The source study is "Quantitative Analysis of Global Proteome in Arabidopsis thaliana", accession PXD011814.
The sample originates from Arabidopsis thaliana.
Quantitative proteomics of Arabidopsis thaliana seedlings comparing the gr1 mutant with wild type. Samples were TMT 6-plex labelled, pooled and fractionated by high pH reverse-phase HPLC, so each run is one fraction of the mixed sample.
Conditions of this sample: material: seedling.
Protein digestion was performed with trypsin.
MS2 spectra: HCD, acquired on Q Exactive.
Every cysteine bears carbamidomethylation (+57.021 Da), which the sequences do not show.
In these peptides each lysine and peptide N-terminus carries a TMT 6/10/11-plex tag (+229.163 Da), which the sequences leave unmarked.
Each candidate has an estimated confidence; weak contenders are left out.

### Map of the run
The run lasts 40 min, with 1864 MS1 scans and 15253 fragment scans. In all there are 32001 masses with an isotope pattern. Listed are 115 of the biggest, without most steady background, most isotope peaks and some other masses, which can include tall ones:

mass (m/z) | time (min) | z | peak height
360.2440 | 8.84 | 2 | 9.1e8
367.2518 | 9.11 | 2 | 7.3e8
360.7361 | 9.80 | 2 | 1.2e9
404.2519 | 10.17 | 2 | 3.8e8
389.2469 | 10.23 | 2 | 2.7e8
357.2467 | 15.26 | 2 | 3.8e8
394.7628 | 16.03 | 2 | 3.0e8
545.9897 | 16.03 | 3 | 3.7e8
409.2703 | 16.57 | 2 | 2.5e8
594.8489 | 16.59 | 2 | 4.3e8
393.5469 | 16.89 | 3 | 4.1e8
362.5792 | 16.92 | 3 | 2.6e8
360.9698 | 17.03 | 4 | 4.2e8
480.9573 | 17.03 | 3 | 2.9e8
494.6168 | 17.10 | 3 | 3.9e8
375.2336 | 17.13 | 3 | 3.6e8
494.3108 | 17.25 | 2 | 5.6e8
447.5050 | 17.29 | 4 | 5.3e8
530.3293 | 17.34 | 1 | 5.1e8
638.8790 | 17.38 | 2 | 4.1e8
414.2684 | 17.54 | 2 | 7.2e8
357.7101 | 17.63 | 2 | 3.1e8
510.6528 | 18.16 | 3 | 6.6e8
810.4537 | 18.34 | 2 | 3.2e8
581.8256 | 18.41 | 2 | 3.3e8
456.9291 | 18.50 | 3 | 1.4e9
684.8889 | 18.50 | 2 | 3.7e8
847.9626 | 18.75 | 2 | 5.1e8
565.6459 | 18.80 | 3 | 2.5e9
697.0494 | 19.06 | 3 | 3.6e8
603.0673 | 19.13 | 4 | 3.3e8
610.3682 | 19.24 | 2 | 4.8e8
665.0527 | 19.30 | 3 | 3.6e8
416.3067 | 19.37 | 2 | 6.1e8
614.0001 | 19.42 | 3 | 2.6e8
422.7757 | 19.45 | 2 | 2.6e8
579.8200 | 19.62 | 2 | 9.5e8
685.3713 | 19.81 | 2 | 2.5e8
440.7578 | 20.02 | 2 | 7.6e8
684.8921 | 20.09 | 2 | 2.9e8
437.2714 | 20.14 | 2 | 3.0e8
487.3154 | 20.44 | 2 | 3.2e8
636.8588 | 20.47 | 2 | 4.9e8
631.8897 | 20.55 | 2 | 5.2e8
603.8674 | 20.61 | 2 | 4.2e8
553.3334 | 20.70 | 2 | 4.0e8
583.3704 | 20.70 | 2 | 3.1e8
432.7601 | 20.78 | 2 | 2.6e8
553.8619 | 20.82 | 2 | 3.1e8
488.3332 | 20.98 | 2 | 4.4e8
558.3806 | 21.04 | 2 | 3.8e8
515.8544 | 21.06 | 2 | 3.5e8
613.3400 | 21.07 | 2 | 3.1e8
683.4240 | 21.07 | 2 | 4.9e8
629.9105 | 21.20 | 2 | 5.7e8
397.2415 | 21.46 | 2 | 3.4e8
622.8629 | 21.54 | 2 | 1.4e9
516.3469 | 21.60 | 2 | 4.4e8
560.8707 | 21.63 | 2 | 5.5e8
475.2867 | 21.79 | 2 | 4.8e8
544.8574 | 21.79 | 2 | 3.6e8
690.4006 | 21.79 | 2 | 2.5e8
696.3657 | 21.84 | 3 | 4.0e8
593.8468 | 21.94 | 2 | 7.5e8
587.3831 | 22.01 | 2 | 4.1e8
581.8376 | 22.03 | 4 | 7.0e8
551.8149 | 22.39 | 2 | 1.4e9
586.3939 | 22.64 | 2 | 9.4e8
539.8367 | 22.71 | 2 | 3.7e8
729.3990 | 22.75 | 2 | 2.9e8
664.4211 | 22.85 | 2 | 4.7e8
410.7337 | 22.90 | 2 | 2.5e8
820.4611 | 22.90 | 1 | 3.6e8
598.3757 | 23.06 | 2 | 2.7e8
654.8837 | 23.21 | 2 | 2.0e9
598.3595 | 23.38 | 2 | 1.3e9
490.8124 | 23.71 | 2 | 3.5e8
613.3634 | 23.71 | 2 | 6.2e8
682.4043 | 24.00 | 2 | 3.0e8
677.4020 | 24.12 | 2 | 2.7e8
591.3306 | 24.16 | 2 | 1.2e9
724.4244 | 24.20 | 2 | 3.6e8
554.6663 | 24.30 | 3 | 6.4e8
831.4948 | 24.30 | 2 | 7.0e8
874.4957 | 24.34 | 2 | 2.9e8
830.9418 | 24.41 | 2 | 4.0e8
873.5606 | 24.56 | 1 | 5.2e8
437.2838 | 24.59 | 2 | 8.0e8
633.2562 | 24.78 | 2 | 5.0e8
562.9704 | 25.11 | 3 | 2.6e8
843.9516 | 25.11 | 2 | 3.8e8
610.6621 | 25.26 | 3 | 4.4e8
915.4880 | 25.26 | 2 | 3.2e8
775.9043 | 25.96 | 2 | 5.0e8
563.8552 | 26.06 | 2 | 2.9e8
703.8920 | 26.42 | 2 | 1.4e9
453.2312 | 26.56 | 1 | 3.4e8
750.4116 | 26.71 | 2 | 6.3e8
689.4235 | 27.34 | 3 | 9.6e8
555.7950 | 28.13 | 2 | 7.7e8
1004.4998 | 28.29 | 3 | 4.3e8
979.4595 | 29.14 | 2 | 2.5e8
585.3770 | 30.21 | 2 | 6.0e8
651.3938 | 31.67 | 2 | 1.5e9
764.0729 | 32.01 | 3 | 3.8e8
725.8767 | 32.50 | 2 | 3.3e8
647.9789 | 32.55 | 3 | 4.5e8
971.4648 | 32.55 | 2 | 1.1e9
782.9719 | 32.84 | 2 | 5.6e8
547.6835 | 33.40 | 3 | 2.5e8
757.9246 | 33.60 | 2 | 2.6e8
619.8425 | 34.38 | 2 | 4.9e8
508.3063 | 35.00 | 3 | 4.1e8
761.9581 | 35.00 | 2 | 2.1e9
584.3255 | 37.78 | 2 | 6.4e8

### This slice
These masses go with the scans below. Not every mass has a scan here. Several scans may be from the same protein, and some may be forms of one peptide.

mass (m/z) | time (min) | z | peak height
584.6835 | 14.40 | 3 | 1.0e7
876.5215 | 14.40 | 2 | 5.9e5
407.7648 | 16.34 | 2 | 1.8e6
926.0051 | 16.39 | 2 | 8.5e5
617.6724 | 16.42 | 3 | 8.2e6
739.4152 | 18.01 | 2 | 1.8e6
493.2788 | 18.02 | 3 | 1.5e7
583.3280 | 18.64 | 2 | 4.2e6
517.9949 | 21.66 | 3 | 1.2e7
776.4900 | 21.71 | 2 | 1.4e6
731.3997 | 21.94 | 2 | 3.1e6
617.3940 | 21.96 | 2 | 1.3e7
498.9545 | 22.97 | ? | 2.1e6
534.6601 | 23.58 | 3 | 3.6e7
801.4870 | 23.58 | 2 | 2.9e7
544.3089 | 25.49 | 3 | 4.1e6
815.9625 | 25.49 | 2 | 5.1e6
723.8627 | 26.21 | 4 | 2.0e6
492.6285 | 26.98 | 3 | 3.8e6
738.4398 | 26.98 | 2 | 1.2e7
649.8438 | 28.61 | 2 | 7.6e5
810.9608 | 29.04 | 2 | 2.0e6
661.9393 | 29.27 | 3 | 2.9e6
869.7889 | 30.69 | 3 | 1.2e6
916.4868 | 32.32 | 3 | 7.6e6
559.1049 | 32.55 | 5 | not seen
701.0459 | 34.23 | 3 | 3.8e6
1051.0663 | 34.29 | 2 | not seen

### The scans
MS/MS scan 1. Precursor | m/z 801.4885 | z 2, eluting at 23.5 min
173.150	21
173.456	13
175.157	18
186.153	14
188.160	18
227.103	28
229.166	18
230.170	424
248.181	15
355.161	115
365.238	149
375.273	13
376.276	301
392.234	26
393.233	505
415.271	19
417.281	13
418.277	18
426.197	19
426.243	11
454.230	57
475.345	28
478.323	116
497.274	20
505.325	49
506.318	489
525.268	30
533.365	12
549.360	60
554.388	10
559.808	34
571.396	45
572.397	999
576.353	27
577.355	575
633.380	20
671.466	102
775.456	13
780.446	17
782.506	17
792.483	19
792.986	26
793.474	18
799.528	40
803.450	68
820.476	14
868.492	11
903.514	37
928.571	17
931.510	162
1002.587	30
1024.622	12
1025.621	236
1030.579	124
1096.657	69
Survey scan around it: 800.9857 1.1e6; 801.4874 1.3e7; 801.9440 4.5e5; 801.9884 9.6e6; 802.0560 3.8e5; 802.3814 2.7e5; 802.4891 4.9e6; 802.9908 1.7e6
Best hit: YIAPEQVPVK
Match probability: 0.99
Peaks accounted for: internal-PE 227.10; intact tag 230.17; internal-PEQ 355.16; a1 365.24; y1 376.28; b1 393.23; internal-APEQ 426.20; internal-PEQV 454.23; y2 475.35; a2 478.32; b2 506.32; a3 549.36; y3-H2O 554.39; y3 572.40; b3 577.36; y4 671.47; a5 775.46; p-H2O 2+ 792.48; p-H2O 2+ isotope 792.99; y5 799.53; b5 803.45; a6 903.51; y6 928.57; b6 931.51; a7 1002.59; y7 1025.62; b7 1030.58; y8 1096.66

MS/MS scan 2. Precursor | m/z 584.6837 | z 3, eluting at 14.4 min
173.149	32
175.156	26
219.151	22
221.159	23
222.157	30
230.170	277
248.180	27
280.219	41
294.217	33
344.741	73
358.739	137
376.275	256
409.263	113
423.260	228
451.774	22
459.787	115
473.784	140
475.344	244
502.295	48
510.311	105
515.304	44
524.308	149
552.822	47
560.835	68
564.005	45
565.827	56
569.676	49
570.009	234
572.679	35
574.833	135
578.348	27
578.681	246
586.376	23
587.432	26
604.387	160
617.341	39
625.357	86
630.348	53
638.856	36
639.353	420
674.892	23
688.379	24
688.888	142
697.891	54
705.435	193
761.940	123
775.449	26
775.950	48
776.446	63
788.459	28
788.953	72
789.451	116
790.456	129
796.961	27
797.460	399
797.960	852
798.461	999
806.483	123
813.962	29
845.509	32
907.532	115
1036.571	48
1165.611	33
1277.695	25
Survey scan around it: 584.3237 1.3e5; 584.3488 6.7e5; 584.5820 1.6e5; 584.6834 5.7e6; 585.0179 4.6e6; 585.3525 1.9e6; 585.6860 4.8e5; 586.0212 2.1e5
Best hit: KEETTTEVK
Match probability: 0.99
Peaks accounted for: intact tag 230.17; b1 2+ 294.22; b2 2+ 358.74; y1 376.28; b3 2+ 423.26; b4 2+ 473.78; y2 475.34; b5-H2O 2+ 515.30; b5 2+ 524.31; b6-H2O 2+ 565.83; b6 2+ 574.83; p-H2O 3+ 578.68; y3-H2O 586.38; b1 587.43; y3 604.39; b7-H2O 2+ 630.35; b7 2+ 639.35; b8 2+ 688.89; y4 705.44; y5-NH3 789.45; y5 806.48; b3 845.51; y6 907.53; y7 1036.57; y8 1165.61; b7 1277.70

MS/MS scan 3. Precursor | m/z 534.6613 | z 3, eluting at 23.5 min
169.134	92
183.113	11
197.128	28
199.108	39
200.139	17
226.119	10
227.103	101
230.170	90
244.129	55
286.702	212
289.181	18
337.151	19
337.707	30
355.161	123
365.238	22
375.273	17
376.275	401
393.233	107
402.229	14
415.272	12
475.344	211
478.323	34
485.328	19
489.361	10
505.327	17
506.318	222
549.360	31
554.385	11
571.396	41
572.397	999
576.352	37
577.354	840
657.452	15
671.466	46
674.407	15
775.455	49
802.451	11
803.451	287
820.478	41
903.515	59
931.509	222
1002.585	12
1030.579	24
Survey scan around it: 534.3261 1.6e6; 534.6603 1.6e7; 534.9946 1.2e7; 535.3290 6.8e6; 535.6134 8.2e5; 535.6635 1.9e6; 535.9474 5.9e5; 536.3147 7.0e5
Same neutral mass as scan 1, at another charge and at about the same time. Recurring here: scan 1's b3, b5, b6, b7, y1, y2, y3 and y4.
Best hit: YIAPEQVPVK
Match probability: 0.99
Peaks accounted for: internal-VP-CO 169.13; internal-VP 197.13; internal-PE-CO 199.11; internal-PE 227.10; intact tag 230.17; y3 2+ 286.70; internal-PEQ-H2O 337.15; internal-PEQ 355.16; a1 365.24; y1 376.28; b1 393.23; y2 475.34; a2 478.32; b2 506.32; a3 549.36; y3-H2O 554.39; y3 572.40; b3 577.35; y4 671.47; b4 674.41; a5 775.46; b5 803.45; a6 903.52; b6 931.51; a7 1002.59; b7 1030.58

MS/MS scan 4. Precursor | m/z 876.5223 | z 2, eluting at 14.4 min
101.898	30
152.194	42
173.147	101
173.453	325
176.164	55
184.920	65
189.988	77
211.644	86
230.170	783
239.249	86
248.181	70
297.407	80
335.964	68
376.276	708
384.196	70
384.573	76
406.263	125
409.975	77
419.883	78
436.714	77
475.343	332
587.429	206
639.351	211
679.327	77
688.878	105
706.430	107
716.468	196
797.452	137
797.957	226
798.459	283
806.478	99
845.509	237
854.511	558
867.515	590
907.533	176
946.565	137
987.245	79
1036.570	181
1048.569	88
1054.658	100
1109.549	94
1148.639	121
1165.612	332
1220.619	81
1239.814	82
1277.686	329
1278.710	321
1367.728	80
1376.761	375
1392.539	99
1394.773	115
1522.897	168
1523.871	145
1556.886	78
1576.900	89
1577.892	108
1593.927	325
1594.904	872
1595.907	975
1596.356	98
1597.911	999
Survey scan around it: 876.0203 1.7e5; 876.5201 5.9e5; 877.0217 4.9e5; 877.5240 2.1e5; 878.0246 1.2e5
Same neutral mass as scan 2, at another charge and at about the same time. Recurring here: that scan's b7 2+, b8 2+, y1, y2, y5, y6, y7 and y8.
Best hit: KEETTTEVK
Match probability: 0.99
Peaks accounted for: intact tag 230.17; y1 376.28; y2 475.34; b1 587.43; b7 2+ 639.35; b8 2+ 688.88; b2 716.47; y5 806.48; b3 845.51; p-H2O 2+ 867.52; y6 907.53; b4 946.57; y7 1036.57; b6 1148.64; y8 1165.61; b7 1277.69; b8 1376.76

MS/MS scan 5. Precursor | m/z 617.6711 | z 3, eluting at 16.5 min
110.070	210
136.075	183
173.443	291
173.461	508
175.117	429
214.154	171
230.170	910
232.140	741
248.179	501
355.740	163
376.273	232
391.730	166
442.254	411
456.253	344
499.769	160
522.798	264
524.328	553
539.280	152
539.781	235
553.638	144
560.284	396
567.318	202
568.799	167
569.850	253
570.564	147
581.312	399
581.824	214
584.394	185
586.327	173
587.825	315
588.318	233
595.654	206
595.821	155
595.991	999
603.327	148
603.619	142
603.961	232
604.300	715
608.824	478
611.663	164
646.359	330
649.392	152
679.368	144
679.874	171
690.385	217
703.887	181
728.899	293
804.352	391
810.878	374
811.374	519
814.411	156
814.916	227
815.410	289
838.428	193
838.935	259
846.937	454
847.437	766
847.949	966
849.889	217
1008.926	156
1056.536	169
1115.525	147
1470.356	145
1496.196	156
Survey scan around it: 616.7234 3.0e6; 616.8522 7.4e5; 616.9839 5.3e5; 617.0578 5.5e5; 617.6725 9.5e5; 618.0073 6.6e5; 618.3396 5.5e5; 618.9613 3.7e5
Best hit: SQDEDKPVVYGR
Match probability: 0.99
Peaks accounted for: imm(Y) 136.08; y1 175.12; intact tag 230.17; y2 232.14; y7 2+ 524.33; b3 560.28; b6 2+ 581.31; p-H2O 3+ 611.66; y9 2+ 646.36; b8 2+ 679.37; b8 2+ isotope 679.87; y6 690.39; y10 2+ 703.89; b9 2+ 728.90; b5 804.35; b11 2+ 838.94

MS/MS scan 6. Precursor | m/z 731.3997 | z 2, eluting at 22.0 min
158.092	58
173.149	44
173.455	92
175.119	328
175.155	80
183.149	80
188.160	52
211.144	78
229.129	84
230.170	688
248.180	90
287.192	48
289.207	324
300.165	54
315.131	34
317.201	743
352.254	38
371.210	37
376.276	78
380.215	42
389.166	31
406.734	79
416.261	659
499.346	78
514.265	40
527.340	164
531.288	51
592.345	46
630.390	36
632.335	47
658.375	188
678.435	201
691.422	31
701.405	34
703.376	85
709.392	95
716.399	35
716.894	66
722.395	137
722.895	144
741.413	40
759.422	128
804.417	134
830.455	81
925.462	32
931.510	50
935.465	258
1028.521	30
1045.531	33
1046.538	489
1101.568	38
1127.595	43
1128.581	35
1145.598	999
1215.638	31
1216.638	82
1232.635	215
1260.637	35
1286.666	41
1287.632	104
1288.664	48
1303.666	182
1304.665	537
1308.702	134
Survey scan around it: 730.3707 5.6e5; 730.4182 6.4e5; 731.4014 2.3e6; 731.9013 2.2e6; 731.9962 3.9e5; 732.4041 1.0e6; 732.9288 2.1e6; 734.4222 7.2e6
Best hit: SPIMTATDVAAR
Match probability: 0.99
Peaks accounted for: y1-NH3 158.09; y1 175.12; internal-PI-CO 183.15; internal-PI 211.14; y2-NH3 229.13; intact tag 230.17; a1 289.21; y3-NH3 300.17; b1 317.20; internal-TATD 389.17; y4 416.26; a3 499.35; y5-NH3 514.27; b3 527.34; y5 531.29; y6 632.34; b4 658.38; y7 703.38; p-H2O 2+ 722.40; p-NH3 2+ 722.90; b5-H2O 741.41; b5 759.42; y8 804.42; b6 830.46; b7 931.51; y9 935.47; b8-H2O 1028.52; b8 1046.54; b9-H2O 1127.60; y11-NH3 1128.58; b9 1145.60; b10 1216.64

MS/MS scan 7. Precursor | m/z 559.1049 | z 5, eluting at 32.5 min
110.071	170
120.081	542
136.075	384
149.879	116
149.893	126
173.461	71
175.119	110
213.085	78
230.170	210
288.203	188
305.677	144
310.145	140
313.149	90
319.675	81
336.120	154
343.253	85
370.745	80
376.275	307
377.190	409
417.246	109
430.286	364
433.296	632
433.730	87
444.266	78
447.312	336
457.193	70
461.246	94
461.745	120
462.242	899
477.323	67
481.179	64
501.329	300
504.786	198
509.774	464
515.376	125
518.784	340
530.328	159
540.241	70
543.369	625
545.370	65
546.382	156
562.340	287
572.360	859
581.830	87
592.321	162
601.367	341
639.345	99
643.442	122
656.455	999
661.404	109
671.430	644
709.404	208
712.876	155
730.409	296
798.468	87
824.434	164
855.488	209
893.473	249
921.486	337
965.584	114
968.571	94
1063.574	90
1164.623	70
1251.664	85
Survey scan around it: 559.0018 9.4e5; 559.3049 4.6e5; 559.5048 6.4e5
Best hit: VDGHDLGLFAIFDGHLGHDVAK
Match probability: 0.99
Peaks accounted for: imm(H) 110.07; imm(F) 120.08; intact tag 230.17; b4 2+ 319.68; y1 376.28; b5 2+ 377.19; y2-NH3 430.29; b6 2+ 433.73; b2 444.27; y2 447.31; b7 2+ 462.24; b8-H2O 2+ 509.77; b8 2+ 518.78; y3 546.38; y9 2+ 581.83; b9 2+ 592.32; y10 2+ 639.35; y4 661.40; y11 2+ 712.88; y5 798.47; y6 855.49; y7 968.57

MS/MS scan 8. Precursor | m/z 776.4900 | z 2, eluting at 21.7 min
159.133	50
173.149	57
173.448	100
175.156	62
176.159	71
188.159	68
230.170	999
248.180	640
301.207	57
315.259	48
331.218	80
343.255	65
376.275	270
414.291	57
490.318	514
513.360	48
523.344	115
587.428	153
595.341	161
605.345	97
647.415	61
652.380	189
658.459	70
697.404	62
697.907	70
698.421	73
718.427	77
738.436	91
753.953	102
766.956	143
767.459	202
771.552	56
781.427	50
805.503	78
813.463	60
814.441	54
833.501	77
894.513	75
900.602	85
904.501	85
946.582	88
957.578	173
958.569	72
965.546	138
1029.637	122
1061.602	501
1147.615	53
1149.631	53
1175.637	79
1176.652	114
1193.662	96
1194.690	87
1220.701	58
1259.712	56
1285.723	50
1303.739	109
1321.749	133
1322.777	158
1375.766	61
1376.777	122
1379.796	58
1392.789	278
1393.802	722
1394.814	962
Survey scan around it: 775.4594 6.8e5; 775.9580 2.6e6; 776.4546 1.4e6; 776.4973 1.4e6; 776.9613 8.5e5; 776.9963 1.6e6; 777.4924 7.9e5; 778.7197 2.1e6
Best hit: KALEEFK
Match probability: 0.90
Peaks accounted for: intact tag 230.17; y1 376.28; y2 523.34; b1 587.43; y3 652.38; b2 658.46; b3 771.55; y4 781.43; y5 894.51; b4 900.60; y6 965.55; b5 1029.64

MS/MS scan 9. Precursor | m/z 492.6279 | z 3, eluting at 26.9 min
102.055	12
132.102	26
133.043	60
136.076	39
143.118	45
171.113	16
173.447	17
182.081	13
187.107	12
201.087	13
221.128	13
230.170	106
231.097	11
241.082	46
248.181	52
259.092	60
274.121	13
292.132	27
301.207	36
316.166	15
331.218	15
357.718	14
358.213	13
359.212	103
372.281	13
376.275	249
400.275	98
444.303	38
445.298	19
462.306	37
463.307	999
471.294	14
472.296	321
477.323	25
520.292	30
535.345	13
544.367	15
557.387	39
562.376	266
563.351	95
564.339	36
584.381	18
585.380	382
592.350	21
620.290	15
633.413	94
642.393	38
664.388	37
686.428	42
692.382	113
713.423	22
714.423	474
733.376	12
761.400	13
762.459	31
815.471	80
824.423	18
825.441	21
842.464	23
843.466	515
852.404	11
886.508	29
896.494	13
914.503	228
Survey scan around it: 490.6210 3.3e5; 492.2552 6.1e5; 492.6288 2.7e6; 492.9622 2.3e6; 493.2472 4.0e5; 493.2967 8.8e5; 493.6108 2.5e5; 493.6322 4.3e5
Best hit: ELIEEAVSK
Match probability: 0.99
Peaks accounted for: imm(E) 102.06; internal-AV-CO 143.12; internal-AV 171.11; internal-VS 187.11; internal-EA 201.09; intact tag 230.17; internal-EE-CO 231.10; internal-EE-H2O 241.08; internal-EE 259.09; a1 331.22; b1 359.21; y1 376.28; a2 444.30; y2-H2O 445.30; y2 463.31; b2 472.30; y3-H2O 544.37; a3 557.39; y3 562.38; b3 585.38; y4 633.41; a4 686.43; b4 714.42; y5 762.46; a5 815.47; b5 843.47; a6 886.51; b6-H2O 896.49; b6 914.50

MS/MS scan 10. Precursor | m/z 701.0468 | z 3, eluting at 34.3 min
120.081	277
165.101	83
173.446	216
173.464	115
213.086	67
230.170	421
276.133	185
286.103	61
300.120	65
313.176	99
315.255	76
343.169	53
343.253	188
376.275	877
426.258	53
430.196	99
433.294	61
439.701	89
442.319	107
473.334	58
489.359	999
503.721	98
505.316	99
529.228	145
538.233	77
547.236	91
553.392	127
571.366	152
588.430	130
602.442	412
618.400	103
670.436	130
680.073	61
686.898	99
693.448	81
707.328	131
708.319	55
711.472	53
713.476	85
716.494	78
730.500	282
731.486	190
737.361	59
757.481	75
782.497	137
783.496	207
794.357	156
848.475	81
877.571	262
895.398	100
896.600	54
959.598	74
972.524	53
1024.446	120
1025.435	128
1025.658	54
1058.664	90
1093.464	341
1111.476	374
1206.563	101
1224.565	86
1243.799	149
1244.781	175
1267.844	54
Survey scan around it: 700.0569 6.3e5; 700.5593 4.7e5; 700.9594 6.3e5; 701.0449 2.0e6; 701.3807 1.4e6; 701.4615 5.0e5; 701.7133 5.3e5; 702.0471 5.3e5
Best hit: ETSCSTESIFQLLK
Match probability: 0.99
Peaks accounted for: imm(F) 120.08; intact tag 230.17; internal-FQ 276.13; y1 376.28; y2 489.36; y3 602.44; b4 707.33; y4-NH3 713.48; y4 730.50; b5 794.36; y5 877.57; b6 895.40; b7 1024.45; b8-H2O 1093.46; b8 1111.48; b9-H2O 1206.56; b9 1224.57

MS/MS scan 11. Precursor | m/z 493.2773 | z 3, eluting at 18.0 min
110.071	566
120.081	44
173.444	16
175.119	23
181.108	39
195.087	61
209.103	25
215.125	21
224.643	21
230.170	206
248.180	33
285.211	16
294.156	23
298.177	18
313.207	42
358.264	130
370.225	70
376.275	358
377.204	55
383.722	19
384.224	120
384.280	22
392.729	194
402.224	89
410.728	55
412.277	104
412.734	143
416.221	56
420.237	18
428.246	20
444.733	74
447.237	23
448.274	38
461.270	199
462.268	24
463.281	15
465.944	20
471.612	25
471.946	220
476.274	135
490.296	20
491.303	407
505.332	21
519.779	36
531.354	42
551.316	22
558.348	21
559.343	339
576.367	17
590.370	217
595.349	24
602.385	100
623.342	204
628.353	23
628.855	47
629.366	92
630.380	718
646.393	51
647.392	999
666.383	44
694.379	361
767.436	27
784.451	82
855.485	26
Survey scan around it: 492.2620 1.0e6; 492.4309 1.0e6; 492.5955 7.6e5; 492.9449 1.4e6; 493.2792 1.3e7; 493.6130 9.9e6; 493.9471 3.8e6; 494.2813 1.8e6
Best hit: M[+15.9949]VFAHGVDK
Match probability: 0.99
Peaks accounted for: imm(H) 110.07; imm(F) 120.08; internal-AH-CO 181.11; internal-HG 195.09; internal-AH 209.10; intact tag 230.17; internal-HGV 294.16; y1-H2O 358.26; y1 376.28; b1 377.20; y5-H2O 2+ 383.72; y5 2+ 392.73; b2-CH4SO 412.28; b5 2+ 416.22; y6 2+ 428.25; b6 2+ 444.73; p-CH4SO 3+ 471.95; b2 476.27; y2 491.30; y8 2+ 551.32; b3-CH4SO 559.34; y3 590.37; a3 595.35; b3 623.34; b4-CH4SO 630.38; y4 647.39; a4 666.38; b4 694.38; b5-CH4SO 767.44; y5 784.45; y6 855.49

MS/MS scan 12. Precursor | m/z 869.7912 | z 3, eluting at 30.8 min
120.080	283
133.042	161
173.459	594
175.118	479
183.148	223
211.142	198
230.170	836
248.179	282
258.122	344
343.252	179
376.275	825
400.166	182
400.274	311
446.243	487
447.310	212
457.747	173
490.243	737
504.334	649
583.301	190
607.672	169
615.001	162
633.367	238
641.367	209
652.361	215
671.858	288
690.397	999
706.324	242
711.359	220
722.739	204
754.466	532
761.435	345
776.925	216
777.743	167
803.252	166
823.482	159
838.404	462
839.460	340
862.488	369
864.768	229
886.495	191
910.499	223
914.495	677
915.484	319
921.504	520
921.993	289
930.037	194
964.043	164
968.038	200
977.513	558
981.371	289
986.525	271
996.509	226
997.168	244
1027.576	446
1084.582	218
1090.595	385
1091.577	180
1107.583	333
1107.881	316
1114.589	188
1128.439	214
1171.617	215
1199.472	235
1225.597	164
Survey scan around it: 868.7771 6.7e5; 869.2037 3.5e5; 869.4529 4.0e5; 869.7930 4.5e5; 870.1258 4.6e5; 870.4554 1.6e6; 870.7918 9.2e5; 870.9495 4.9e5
Best hit: GLPSGLCLGSCSVLDTAGEGAK
Match probability: 0.99
Peaks accounted for: imm(C(cam)) 133.04; intact tag 230.17; y1 376.28; b2 400.27; y2 447.31; y3 504.33; y4 633.37; y5 690.40; b6 754.47; y6 761.44; y7 862.49; a7 886.50; b7 914.50; y8 977.51; b8 1027.58; b9 1084.58; y9 1090.60; b10 1171.62

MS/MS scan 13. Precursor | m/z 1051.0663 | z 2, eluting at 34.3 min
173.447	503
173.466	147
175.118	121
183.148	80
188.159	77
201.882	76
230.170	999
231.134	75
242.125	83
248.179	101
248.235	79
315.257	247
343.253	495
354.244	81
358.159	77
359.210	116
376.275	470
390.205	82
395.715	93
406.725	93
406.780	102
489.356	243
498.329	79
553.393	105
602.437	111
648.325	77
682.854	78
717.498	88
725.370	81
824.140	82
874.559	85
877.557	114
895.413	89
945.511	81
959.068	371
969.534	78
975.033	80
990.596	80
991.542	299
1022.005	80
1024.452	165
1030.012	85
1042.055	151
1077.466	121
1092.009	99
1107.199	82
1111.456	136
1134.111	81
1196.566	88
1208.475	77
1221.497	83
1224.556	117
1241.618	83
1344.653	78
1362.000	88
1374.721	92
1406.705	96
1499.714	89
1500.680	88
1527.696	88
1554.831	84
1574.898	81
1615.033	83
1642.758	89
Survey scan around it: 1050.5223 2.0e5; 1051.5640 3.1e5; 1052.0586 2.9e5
The same neutral mass as scan 10, in a different charge state and at about the same time. Shared peaks include that scan's b6, b7, b8, b9, y1, y2, y3 and y5.
Best hit: ETSCSTESIFQLLK
Match probability: 0.99
Peaks accounted for: intact tag 230.17; b1 359.21; y1 376.28; y2 489.36; y3 602.44; y5 877.56; b6 895.41; b7 1024.45; p-H2O 2+ 1042.06; b8 1111.46; a9 1196.57; b9 1224.56; b11 1499.71; y11 1554.83

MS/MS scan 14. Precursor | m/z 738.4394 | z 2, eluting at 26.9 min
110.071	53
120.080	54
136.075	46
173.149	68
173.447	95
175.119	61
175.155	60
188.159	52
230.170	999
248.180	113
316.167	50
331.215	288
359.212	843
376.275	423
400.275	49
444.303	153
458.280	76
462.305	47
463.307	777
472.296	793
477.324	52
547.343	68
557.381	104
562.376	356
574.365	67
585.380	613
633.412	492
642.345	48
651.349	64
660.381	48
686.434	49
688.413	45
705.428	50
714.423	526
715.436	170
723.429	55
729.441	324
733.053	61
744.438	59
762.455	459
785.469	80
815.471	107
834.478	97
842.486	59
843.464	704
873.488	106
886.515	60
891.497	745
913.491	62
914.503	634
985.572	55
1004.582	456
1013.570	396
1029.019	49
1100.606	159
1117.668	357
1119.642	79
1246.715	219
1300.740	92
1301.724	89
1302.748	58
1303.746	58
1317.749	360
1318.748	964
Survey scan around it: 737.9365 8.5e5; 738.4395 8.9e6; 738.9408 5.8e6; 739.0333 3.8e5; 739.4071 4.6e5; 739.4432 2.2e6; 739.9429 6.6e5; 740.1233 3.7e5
The same neutral mass as scan 9, at another charge and at about the same time. The peaks in common include scan 9's b4, b5, b6, y1, y2, y3, y4 and y5.
Best hit: ELIEEAVSK
Match probability: 0.99
Peaks accounted for: intact tag 230.17; a1 331.22; b1 359.21; y1 376.28; a2 444.30; y2 463.31; b2 472.30; a3 557.38; y3 562.38; b3 585.38; y4 633.41; b4 714.42; y5-H2O 744.44; y5 762.46; a5 815.47; b5 843.46; y6-H2O 873.49; y6 891.50; b6 914.50; a7 985.57; y7 1004.58; b7 1013.57; b8 1100.61; y8 1117.67

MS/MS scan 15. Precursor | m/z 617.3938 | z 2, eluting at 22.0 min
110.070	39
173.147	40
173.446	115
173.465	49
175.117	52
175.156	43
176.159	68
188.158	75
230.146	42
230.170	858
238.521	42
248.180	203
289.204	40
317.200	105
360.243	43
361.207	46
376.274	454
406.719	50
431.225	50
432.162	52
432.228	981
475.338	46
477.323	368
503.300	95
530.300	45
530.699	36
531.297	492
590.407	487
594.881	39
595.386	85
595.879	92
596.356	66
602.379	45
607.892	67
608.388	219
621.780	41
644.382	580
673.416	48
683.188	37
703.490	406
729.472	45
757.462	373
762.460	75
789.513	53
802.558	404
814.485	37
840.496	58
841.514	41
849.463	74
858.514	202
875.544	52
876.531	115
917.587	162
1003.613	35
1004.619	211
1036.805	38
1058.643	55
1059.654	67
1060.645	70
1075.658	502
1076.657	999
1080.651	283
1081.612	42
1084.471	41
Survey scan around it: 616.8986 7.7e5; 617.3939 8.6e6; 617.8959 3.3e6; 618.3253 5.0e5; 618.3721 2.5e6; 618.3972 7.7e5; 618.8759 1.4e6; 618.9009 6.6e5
Best hit: SDVILTK
Match probability: 0.99
Peaks accounted for: intact tag 230.17; a1 289.20; b1 317.20; y1 376.27; b2 432.23; y2 477.32; a3 503.30; b3 531.30; y3 590.41; p-H2O 2+ 608.39; b4 644.38; y4 703.49; a5 729.47; b5 757.46; y5 802.56; b6-H2O 840.50; b6 858.51; y6 917.59

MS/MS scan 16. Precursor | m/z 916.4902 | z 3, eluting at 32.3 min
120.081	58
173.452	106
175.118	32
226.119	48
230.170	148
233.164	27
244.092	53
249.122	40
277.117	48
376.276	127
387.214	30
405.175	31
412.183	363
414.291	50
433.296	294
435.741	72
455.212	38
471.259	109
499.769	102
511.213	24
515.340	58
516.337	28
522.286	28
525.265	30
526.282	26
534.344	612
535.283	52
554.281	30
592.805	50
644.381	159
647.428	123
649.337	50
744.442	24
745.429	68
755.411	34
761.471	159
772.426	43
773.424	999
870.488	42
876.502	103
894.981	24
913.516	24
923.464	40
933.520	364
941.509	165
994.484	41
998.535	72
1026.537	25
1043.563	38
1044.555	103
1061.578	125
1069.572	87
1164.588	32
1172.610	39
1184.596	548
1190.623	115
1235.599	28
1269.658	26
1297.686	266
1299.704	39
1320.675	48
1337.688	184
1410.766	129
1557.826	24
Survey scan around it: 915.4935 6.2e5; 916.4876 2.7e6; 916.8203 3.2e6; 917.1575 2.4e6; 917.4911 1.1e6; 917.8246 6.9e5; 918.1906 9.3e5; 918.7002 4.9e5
Best hit: ALTEEPAGADLIFEQGDNITGK
Match probability: 0.99
Peaks accounted for: imm(F) 120.08; internal-PAG 226.12; intact tag 230.17; internal-GAD 244.09; internal-FE-CO 249.12; internal-FE 277.12; y1 376.28; internal-FEQ 405.18; internal-PAGAD 412.18; b2 414.29; y2 433.30; b3 515.34; y3-H2O 516.34; y8-H2O 2+ 522.29; internal-PAGADL 525.27; y3 534.34; b4 644.38; y4 647.43; y5-NH3 744.44; a5 745.43; b5-H2O 755.41; y5 761.47; b5 773.42; y6 876.50; a7 913.52; y7 933.52; b7 941.51; b8 998.54; y8-H2O 1043.56; y8-NH3 1044.56; y8 1061.58; b9 1069.57; y9-H2O 1172.61; b10 1184.60; y9 1190.62; b11 1297.69; y10 1337.69; b12 1410.77; b13 1557.83

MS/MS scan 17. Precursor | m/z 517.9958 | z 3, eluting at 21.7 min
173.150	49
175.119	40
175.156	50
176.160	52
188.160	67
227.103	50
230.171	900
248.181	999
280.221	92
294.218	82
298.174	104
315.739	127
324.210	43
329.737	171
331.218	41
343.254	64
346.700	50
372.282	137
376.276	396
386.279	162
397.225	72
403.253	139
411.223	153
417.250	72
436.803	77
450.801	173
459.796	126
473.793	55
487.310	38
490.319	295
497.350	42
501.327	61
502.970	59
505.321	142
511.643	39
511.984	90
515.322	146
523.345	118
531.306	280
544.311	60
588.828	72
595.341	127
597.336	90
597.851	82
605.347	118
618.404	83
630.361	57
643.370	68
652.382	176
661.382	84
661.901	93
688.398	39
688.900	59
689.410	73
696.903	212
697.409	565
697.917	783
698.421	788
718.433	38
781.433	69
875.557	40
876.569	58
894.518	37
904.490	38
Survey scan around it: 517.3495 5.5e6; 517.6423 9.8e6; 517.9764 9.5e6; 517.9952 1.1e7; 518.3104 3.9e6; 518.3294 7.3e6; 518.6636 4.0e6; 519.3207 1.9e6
Same neutral mass as scan 8, in a different charge state and at about the same time. The peaks in common include scan 8's y1, y2, y3, y4 and y5.
Best hit: KALEEFK
Match probability: 0.99
Peaks accounted for: intact tag 230.17; b1 2+ 294.22; b2 2+ 329.74; y1 376.28; b3 2+ 386.28; b4 2+ 450.80; b5 2+ 515.32; y2 523.35; y3 652.38; y4 781.43; y5 894.52

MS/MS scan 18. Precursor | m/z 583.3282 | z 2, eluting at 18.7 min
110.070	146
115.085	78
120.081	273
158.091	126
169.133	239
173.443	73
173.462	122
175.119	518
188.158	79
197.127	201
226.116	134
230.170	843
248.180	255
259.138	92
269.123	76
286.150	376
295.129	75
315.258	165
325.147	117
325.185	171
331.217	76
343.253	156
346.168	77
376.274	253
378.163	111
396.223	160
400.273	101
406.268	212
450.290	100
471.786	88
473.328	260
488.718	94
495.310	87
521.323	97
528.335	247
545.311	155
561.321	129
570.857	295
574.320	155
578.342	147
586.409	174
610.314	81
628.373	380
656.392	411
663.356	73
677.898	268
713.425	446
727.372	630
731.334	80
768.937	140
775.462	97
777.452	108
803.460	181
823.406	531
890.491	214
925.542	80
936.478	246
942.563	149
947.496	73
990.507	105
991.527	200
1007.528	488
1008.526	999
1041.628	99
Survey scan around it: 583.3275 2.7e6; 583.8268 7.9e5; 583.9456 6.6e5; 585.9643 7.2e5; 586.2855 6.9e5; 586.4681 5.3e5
Best hit: IGQQFSTR
Match probability: 0.99
Peaks accounted for: imm(F) 120.08; y1-NH3 158.09; y1 175.12; intact tag 230.17; y2-NH3 259.14; a1 315.26; b1 343.25; y3-NH3 346.17; b2 400.27; b3 528.34; p-H2O 2+ 574.32; b4 656.39; a5 775.46; b5 803.46; y7 823.41; b6 890.49; b7 991.53

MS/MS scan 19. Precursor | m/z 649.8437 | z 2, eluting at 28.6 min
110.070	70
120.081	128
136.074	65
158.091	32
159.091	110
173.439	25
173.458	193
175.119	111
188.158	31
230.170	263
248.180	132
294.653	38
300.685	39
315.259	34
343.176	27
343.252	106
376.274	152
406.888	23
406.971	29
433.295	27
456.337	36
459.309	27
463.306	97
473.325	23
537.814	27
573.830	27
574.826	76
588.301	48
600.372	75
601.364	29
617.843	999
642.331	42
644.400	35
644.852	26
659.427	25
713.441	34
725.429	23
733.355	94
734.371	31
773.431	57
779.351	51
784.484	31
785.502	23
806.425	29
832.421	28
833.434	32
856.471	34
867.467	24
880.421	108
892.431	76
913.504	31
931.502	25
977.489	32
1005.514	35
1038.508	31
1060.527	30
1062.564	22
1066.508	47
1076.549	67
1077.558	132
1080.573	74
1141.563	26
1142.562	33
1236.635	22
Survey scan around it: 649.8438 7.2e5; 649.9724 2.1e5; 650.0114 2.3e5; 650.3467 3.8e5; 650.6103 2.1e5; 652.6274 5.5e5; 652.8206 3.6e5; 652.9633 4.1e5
Best hit: LLGMEM[+15.9949]GFR
Match probability: 0.80
Peaks accounted for: imm(F) 120.08; y1-NH3 158.09; y1 175.12; intact tag 230.17; a1 315.26; b1 343.25; b2 456.34; p-CH4SO 2+ 617.84; b4 644.40; b5 773.43; y7-CH4SO 779.35; b6-CH4SO 856.47; y8-CH4SO 892.43; b7-CH4SO 913.50; b7 977.49

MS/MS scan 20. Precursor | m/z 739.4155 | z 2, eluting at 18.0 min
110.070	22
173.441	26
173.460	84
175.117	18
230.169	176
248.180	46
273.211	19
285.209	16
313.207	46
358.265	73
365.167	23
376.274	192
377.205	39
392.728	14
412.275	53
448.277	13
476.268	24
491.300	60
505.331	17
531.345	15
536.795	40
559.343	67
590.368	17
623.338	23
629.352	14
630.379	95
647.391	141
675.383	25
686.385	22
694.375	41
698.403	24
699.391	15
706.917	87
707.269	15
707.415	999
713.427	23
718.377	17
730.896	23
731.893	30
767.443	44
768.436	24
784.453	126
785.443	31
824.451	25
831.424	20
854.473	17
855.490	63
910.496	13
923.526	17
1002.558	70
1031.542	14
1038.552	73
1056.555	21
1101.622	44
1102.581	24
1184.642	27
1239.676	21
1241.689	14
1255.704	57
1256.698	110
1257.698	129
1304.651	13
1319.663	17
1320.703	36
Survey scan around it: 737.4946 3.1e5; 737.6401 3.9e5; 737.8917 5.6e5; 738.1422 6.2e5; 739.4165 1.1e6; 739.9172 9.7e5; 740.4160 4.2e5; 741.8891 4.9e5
The same neutral mass as scan 11, at another charge and at about the same time. The peaks in common include scan 11's b4, y1, y2, y3, y4, y5, y5 2+ and y6.
Best hit: M[+15.9949]VFAHGVDK
Match probability: 0.99
Peaks accounted for: imm(H) 110.07; intact tag 230.17; y1-H2O 358.27; y1 376.27; b1 377.21; y5 2+ 392.73; b2-CH4SO 412.28; a2 448.28; b2 476.27; y2 491.30; b3-CH4SO 559.34; y3 590.37; b3 623.34; b4-CH4SO 630.38; y4 647.39; b4 694.38; p-CH4SO 2+ 707.42; p-NH3 2+ 730.90; y5 784.45; b5 831.42; y6 855.49; b7-CH4SO 923.53; y7 1002.56; b8-CH4SO 1038.55; y8 1101.62

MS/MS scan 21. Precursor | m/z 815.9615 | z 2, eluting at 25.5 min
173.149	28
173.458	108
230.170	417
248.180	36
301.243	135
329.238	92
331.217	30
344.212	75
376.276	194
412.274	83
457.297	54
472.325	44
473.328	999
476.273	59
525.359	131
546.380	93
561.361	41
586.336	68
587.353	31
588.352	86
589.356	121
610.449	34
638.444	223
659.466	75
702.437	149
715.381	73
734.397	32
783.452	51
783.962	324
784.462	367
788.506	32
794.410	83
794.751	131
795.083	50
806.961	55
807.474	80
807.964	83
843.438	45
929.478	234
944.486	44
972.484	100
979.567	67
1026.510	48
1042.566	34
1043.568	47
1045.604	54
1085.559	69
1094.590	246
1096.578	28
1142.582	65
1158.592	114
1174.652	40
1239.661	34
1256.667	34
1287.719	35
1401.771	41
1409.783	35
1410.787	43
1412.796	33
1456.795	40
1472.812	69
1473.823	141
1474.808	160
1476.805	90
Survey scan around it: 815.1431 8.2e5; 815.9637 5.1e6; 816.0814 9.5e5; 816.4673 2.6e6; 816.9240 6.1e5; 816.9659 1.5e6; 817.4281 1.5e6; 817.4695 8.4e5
Best hit: VM[+15.9949]LLPEDDPK
Match probability: 0.99
Peaks accounted for: intact tag 230.17; a1 301.24; b1 329.24; y1 376.28; b2-CH4SO 412.27; y2 473.33; b2 476.27; b3-CH4SO 525.36; a3 561.36; y3 588.35; b3 589.36; b4-CH4SO 638.44; b4 702.44; p-CH4SO 2+ 783.96; p-CH4SO 2+ isotope 784.46; p-H2O 2+ 806.96; y6 929.48; b7-CH4SO 979.57; y7 1042.57; b7 1043.57; b8-CH4SO 1094.59; b8 1158.59

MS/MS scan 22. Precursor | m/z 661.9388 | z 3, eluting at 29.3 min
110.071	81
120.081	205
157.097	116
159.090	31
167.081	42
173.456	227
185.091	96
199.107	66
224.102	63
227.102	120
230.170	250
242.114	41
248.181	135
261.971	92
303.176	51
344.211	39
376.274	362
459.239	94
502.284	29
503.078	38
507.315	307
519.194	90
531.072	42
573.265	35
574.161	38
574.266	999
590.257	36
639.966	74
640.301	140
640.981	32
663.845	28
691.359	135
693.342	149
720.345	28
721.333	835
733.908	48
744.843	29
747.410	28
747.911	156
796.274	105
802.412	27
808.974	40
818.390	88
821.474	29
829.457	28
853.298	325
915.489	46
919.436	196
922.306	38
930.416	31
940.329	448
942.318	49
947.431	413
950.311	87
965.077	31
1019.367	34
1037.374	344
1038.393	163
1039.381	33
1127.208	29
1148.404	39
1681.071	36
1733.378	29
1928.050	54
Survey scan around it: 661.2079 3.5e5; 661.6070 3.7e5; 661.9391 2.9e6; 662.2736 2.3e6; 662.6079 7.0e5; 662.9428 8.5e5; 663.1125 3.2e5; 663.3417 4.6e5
Best hit: unassigned

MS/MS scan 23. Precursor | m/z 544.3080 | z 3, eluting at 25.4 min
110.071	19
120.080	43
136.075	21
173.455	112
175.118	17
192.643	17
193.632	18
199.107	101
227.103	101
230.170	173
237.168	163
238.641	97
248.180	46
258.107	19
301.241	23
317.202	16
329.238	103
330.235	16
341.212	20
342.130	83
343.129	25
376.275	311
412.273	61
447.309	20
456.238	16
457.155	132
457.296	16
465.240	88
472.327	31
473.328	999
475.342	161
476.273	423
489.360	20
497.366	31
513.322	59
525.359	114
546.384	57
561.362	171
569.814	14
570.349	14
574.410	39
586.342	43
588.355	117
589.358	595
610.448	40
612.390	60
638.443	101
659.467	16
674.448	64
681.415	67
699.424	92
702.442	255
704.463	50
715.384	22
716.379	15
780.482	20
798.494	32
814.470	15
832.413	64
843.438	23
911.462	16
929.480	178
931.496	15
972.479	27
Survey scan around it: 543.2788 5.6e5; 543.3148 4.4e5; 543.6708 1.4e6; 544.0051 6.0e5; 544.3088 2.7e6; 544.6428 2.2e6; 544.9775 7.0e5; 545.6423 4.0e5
The same neutral mass as scan 21, at another charge and at about the same time. The peaks in common include scan 21's b1, b2, b3, b4, y1, y2, y3 and y6.
Best hit: VM[+15.9949]LLPEDDPK
Match probability: 0.99
Peaks accounted for: internal-PE-CO 199.11; internal-PE 227.10; intact tag 230.17; y2 2+ 237.17; a1 301.24; b1 329.24; internal-PED 342.13; y1 376.28; b2-CH4SO 412.27; y6-H2O 2+ 456.24; internal-PEDD 457.16; y6 2+ 465.24; y2 473.33; b2 476.27; b3-CH4SO 525.36; a3 561.36; y8-NH3 2+ 569.81; y3-H2O 570.35; y3 588.36; b3 589.36; b4-CH4SO 638.44; a4 674.45; b4 702.44; y6-H2O 911.46; y6 929.48
Likely co-fragmented peptide: SPVVSVQEVVK (3+, m/z 543.67): y2 475.34; b3 513.32; y3 574.41; b4 612.39; b5 699.42; b6 798.49

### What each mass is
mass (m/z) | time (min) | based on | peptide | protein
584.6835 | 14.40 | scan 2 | KEETTTEVK | PATL1
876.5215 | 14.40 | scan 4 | KEETTTEVK | PATL1
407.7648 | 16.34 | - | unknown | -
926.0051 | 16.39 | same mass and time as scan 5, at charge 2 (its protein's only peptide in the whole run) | SQDEDKPVVYGR | Large ribosomal subunit protein uL29m (A0A5S9T5N7) (rests on one peptide)
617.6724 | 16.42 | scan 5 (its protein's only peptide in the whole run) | SQDEDKPVVYGR | Large ribosomal subunit protein uL29m (A0A5S9T5N7) (rests on one peptide)
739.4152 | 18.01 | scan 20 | M[+15.9949]VFAHGVDK | PATL1
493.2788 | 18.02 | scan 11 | M[+15.9949]VFAHGVDK | PATL1
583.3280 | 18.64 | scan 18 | IGQQFSTR | ABC1K8
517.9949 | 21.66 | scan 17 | KALEEFK | PATL1
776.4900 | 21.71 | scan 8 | KALEEFK | PATL1
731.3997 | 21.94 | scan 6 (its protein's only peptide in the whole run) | SPIMTATDVAAR | RH30 (or a close relative) (rests on one peptide)
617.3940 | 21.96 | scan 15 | SDVILTK | PATL1
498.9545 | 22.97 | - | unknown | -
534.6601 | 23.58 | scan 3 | YIAPEQVPVK | PATL1
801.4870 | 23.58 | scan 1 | YIAPEQVPVK | PATL1
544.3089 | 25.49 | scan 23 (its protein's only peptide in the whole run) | VM[+15.9949]LLPEDDPK | RFNR1 (rests on one peptide)
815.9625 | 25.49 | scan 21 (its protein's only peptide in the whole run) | VM[+15.9949]LLPEDDPK | RFNR1 (rests on one peptide)
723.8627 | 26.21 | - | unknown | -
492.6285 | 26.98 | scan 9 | ELIEEAVSK | protein-serine/threonine phosphatase (A0A178VQ14)
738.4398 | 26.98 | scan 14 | ELIEEAVSK | protein-serine/threonine phosphatase (A0A178VQ14)
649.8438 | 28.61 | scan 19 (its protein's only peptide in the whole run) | LLGMEM[+15.9949]GFR (uncertain) | LIP1, if the peptide is right (rests on one peptide)
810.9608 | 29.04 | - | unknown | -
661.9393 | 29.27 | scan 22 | unknown | -
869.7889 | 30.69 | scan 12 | GLPSGLCLGSCSVLDTAGEGAK | F28C11.8 (Q9LQD2)
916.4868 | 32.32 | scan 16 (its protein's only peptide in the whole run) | ALTEEPAGADLIFEQGDNITGK | NAD(P)-binding Rossmann-fold superfamily protein (F4JRN8) (rests on one peptide)
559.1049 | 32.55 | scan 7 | VDGHDLGLFAIFDGHLGHDVAK | protein-serine/threonine phosphatase (A0A178VQ14)
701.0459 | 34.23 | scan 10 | ETSCSTESIFQLLK | F28C11.8 (Q9LQD2)
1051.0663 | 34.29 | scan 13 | ETSCSTESIFQLLK | F28C11.8 (Q9LQD2)

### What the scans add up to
- Scans 1, 2, 3, 4, 8, 11, 15, 17 and 20: 5 peptides of Patellin-1 (PATL1, Q56WK6). These scans cover residues 95-101, 144-152, 255-261, 305-313 and 450-459 of its 573 residues.
- Scans 7, 9 and 14: 2 peptides of protein-serine/threonine phosphatase (At2g20630, A0A178VQ14). These scans cover residues 56-77 and 257-265 of its 279 residues.
- Scans 10, 12 and 13: 2 peptides of F28C11.8 (Q9LQD2). These scans cover residues 42-63 and 289-302 of its 368 residues.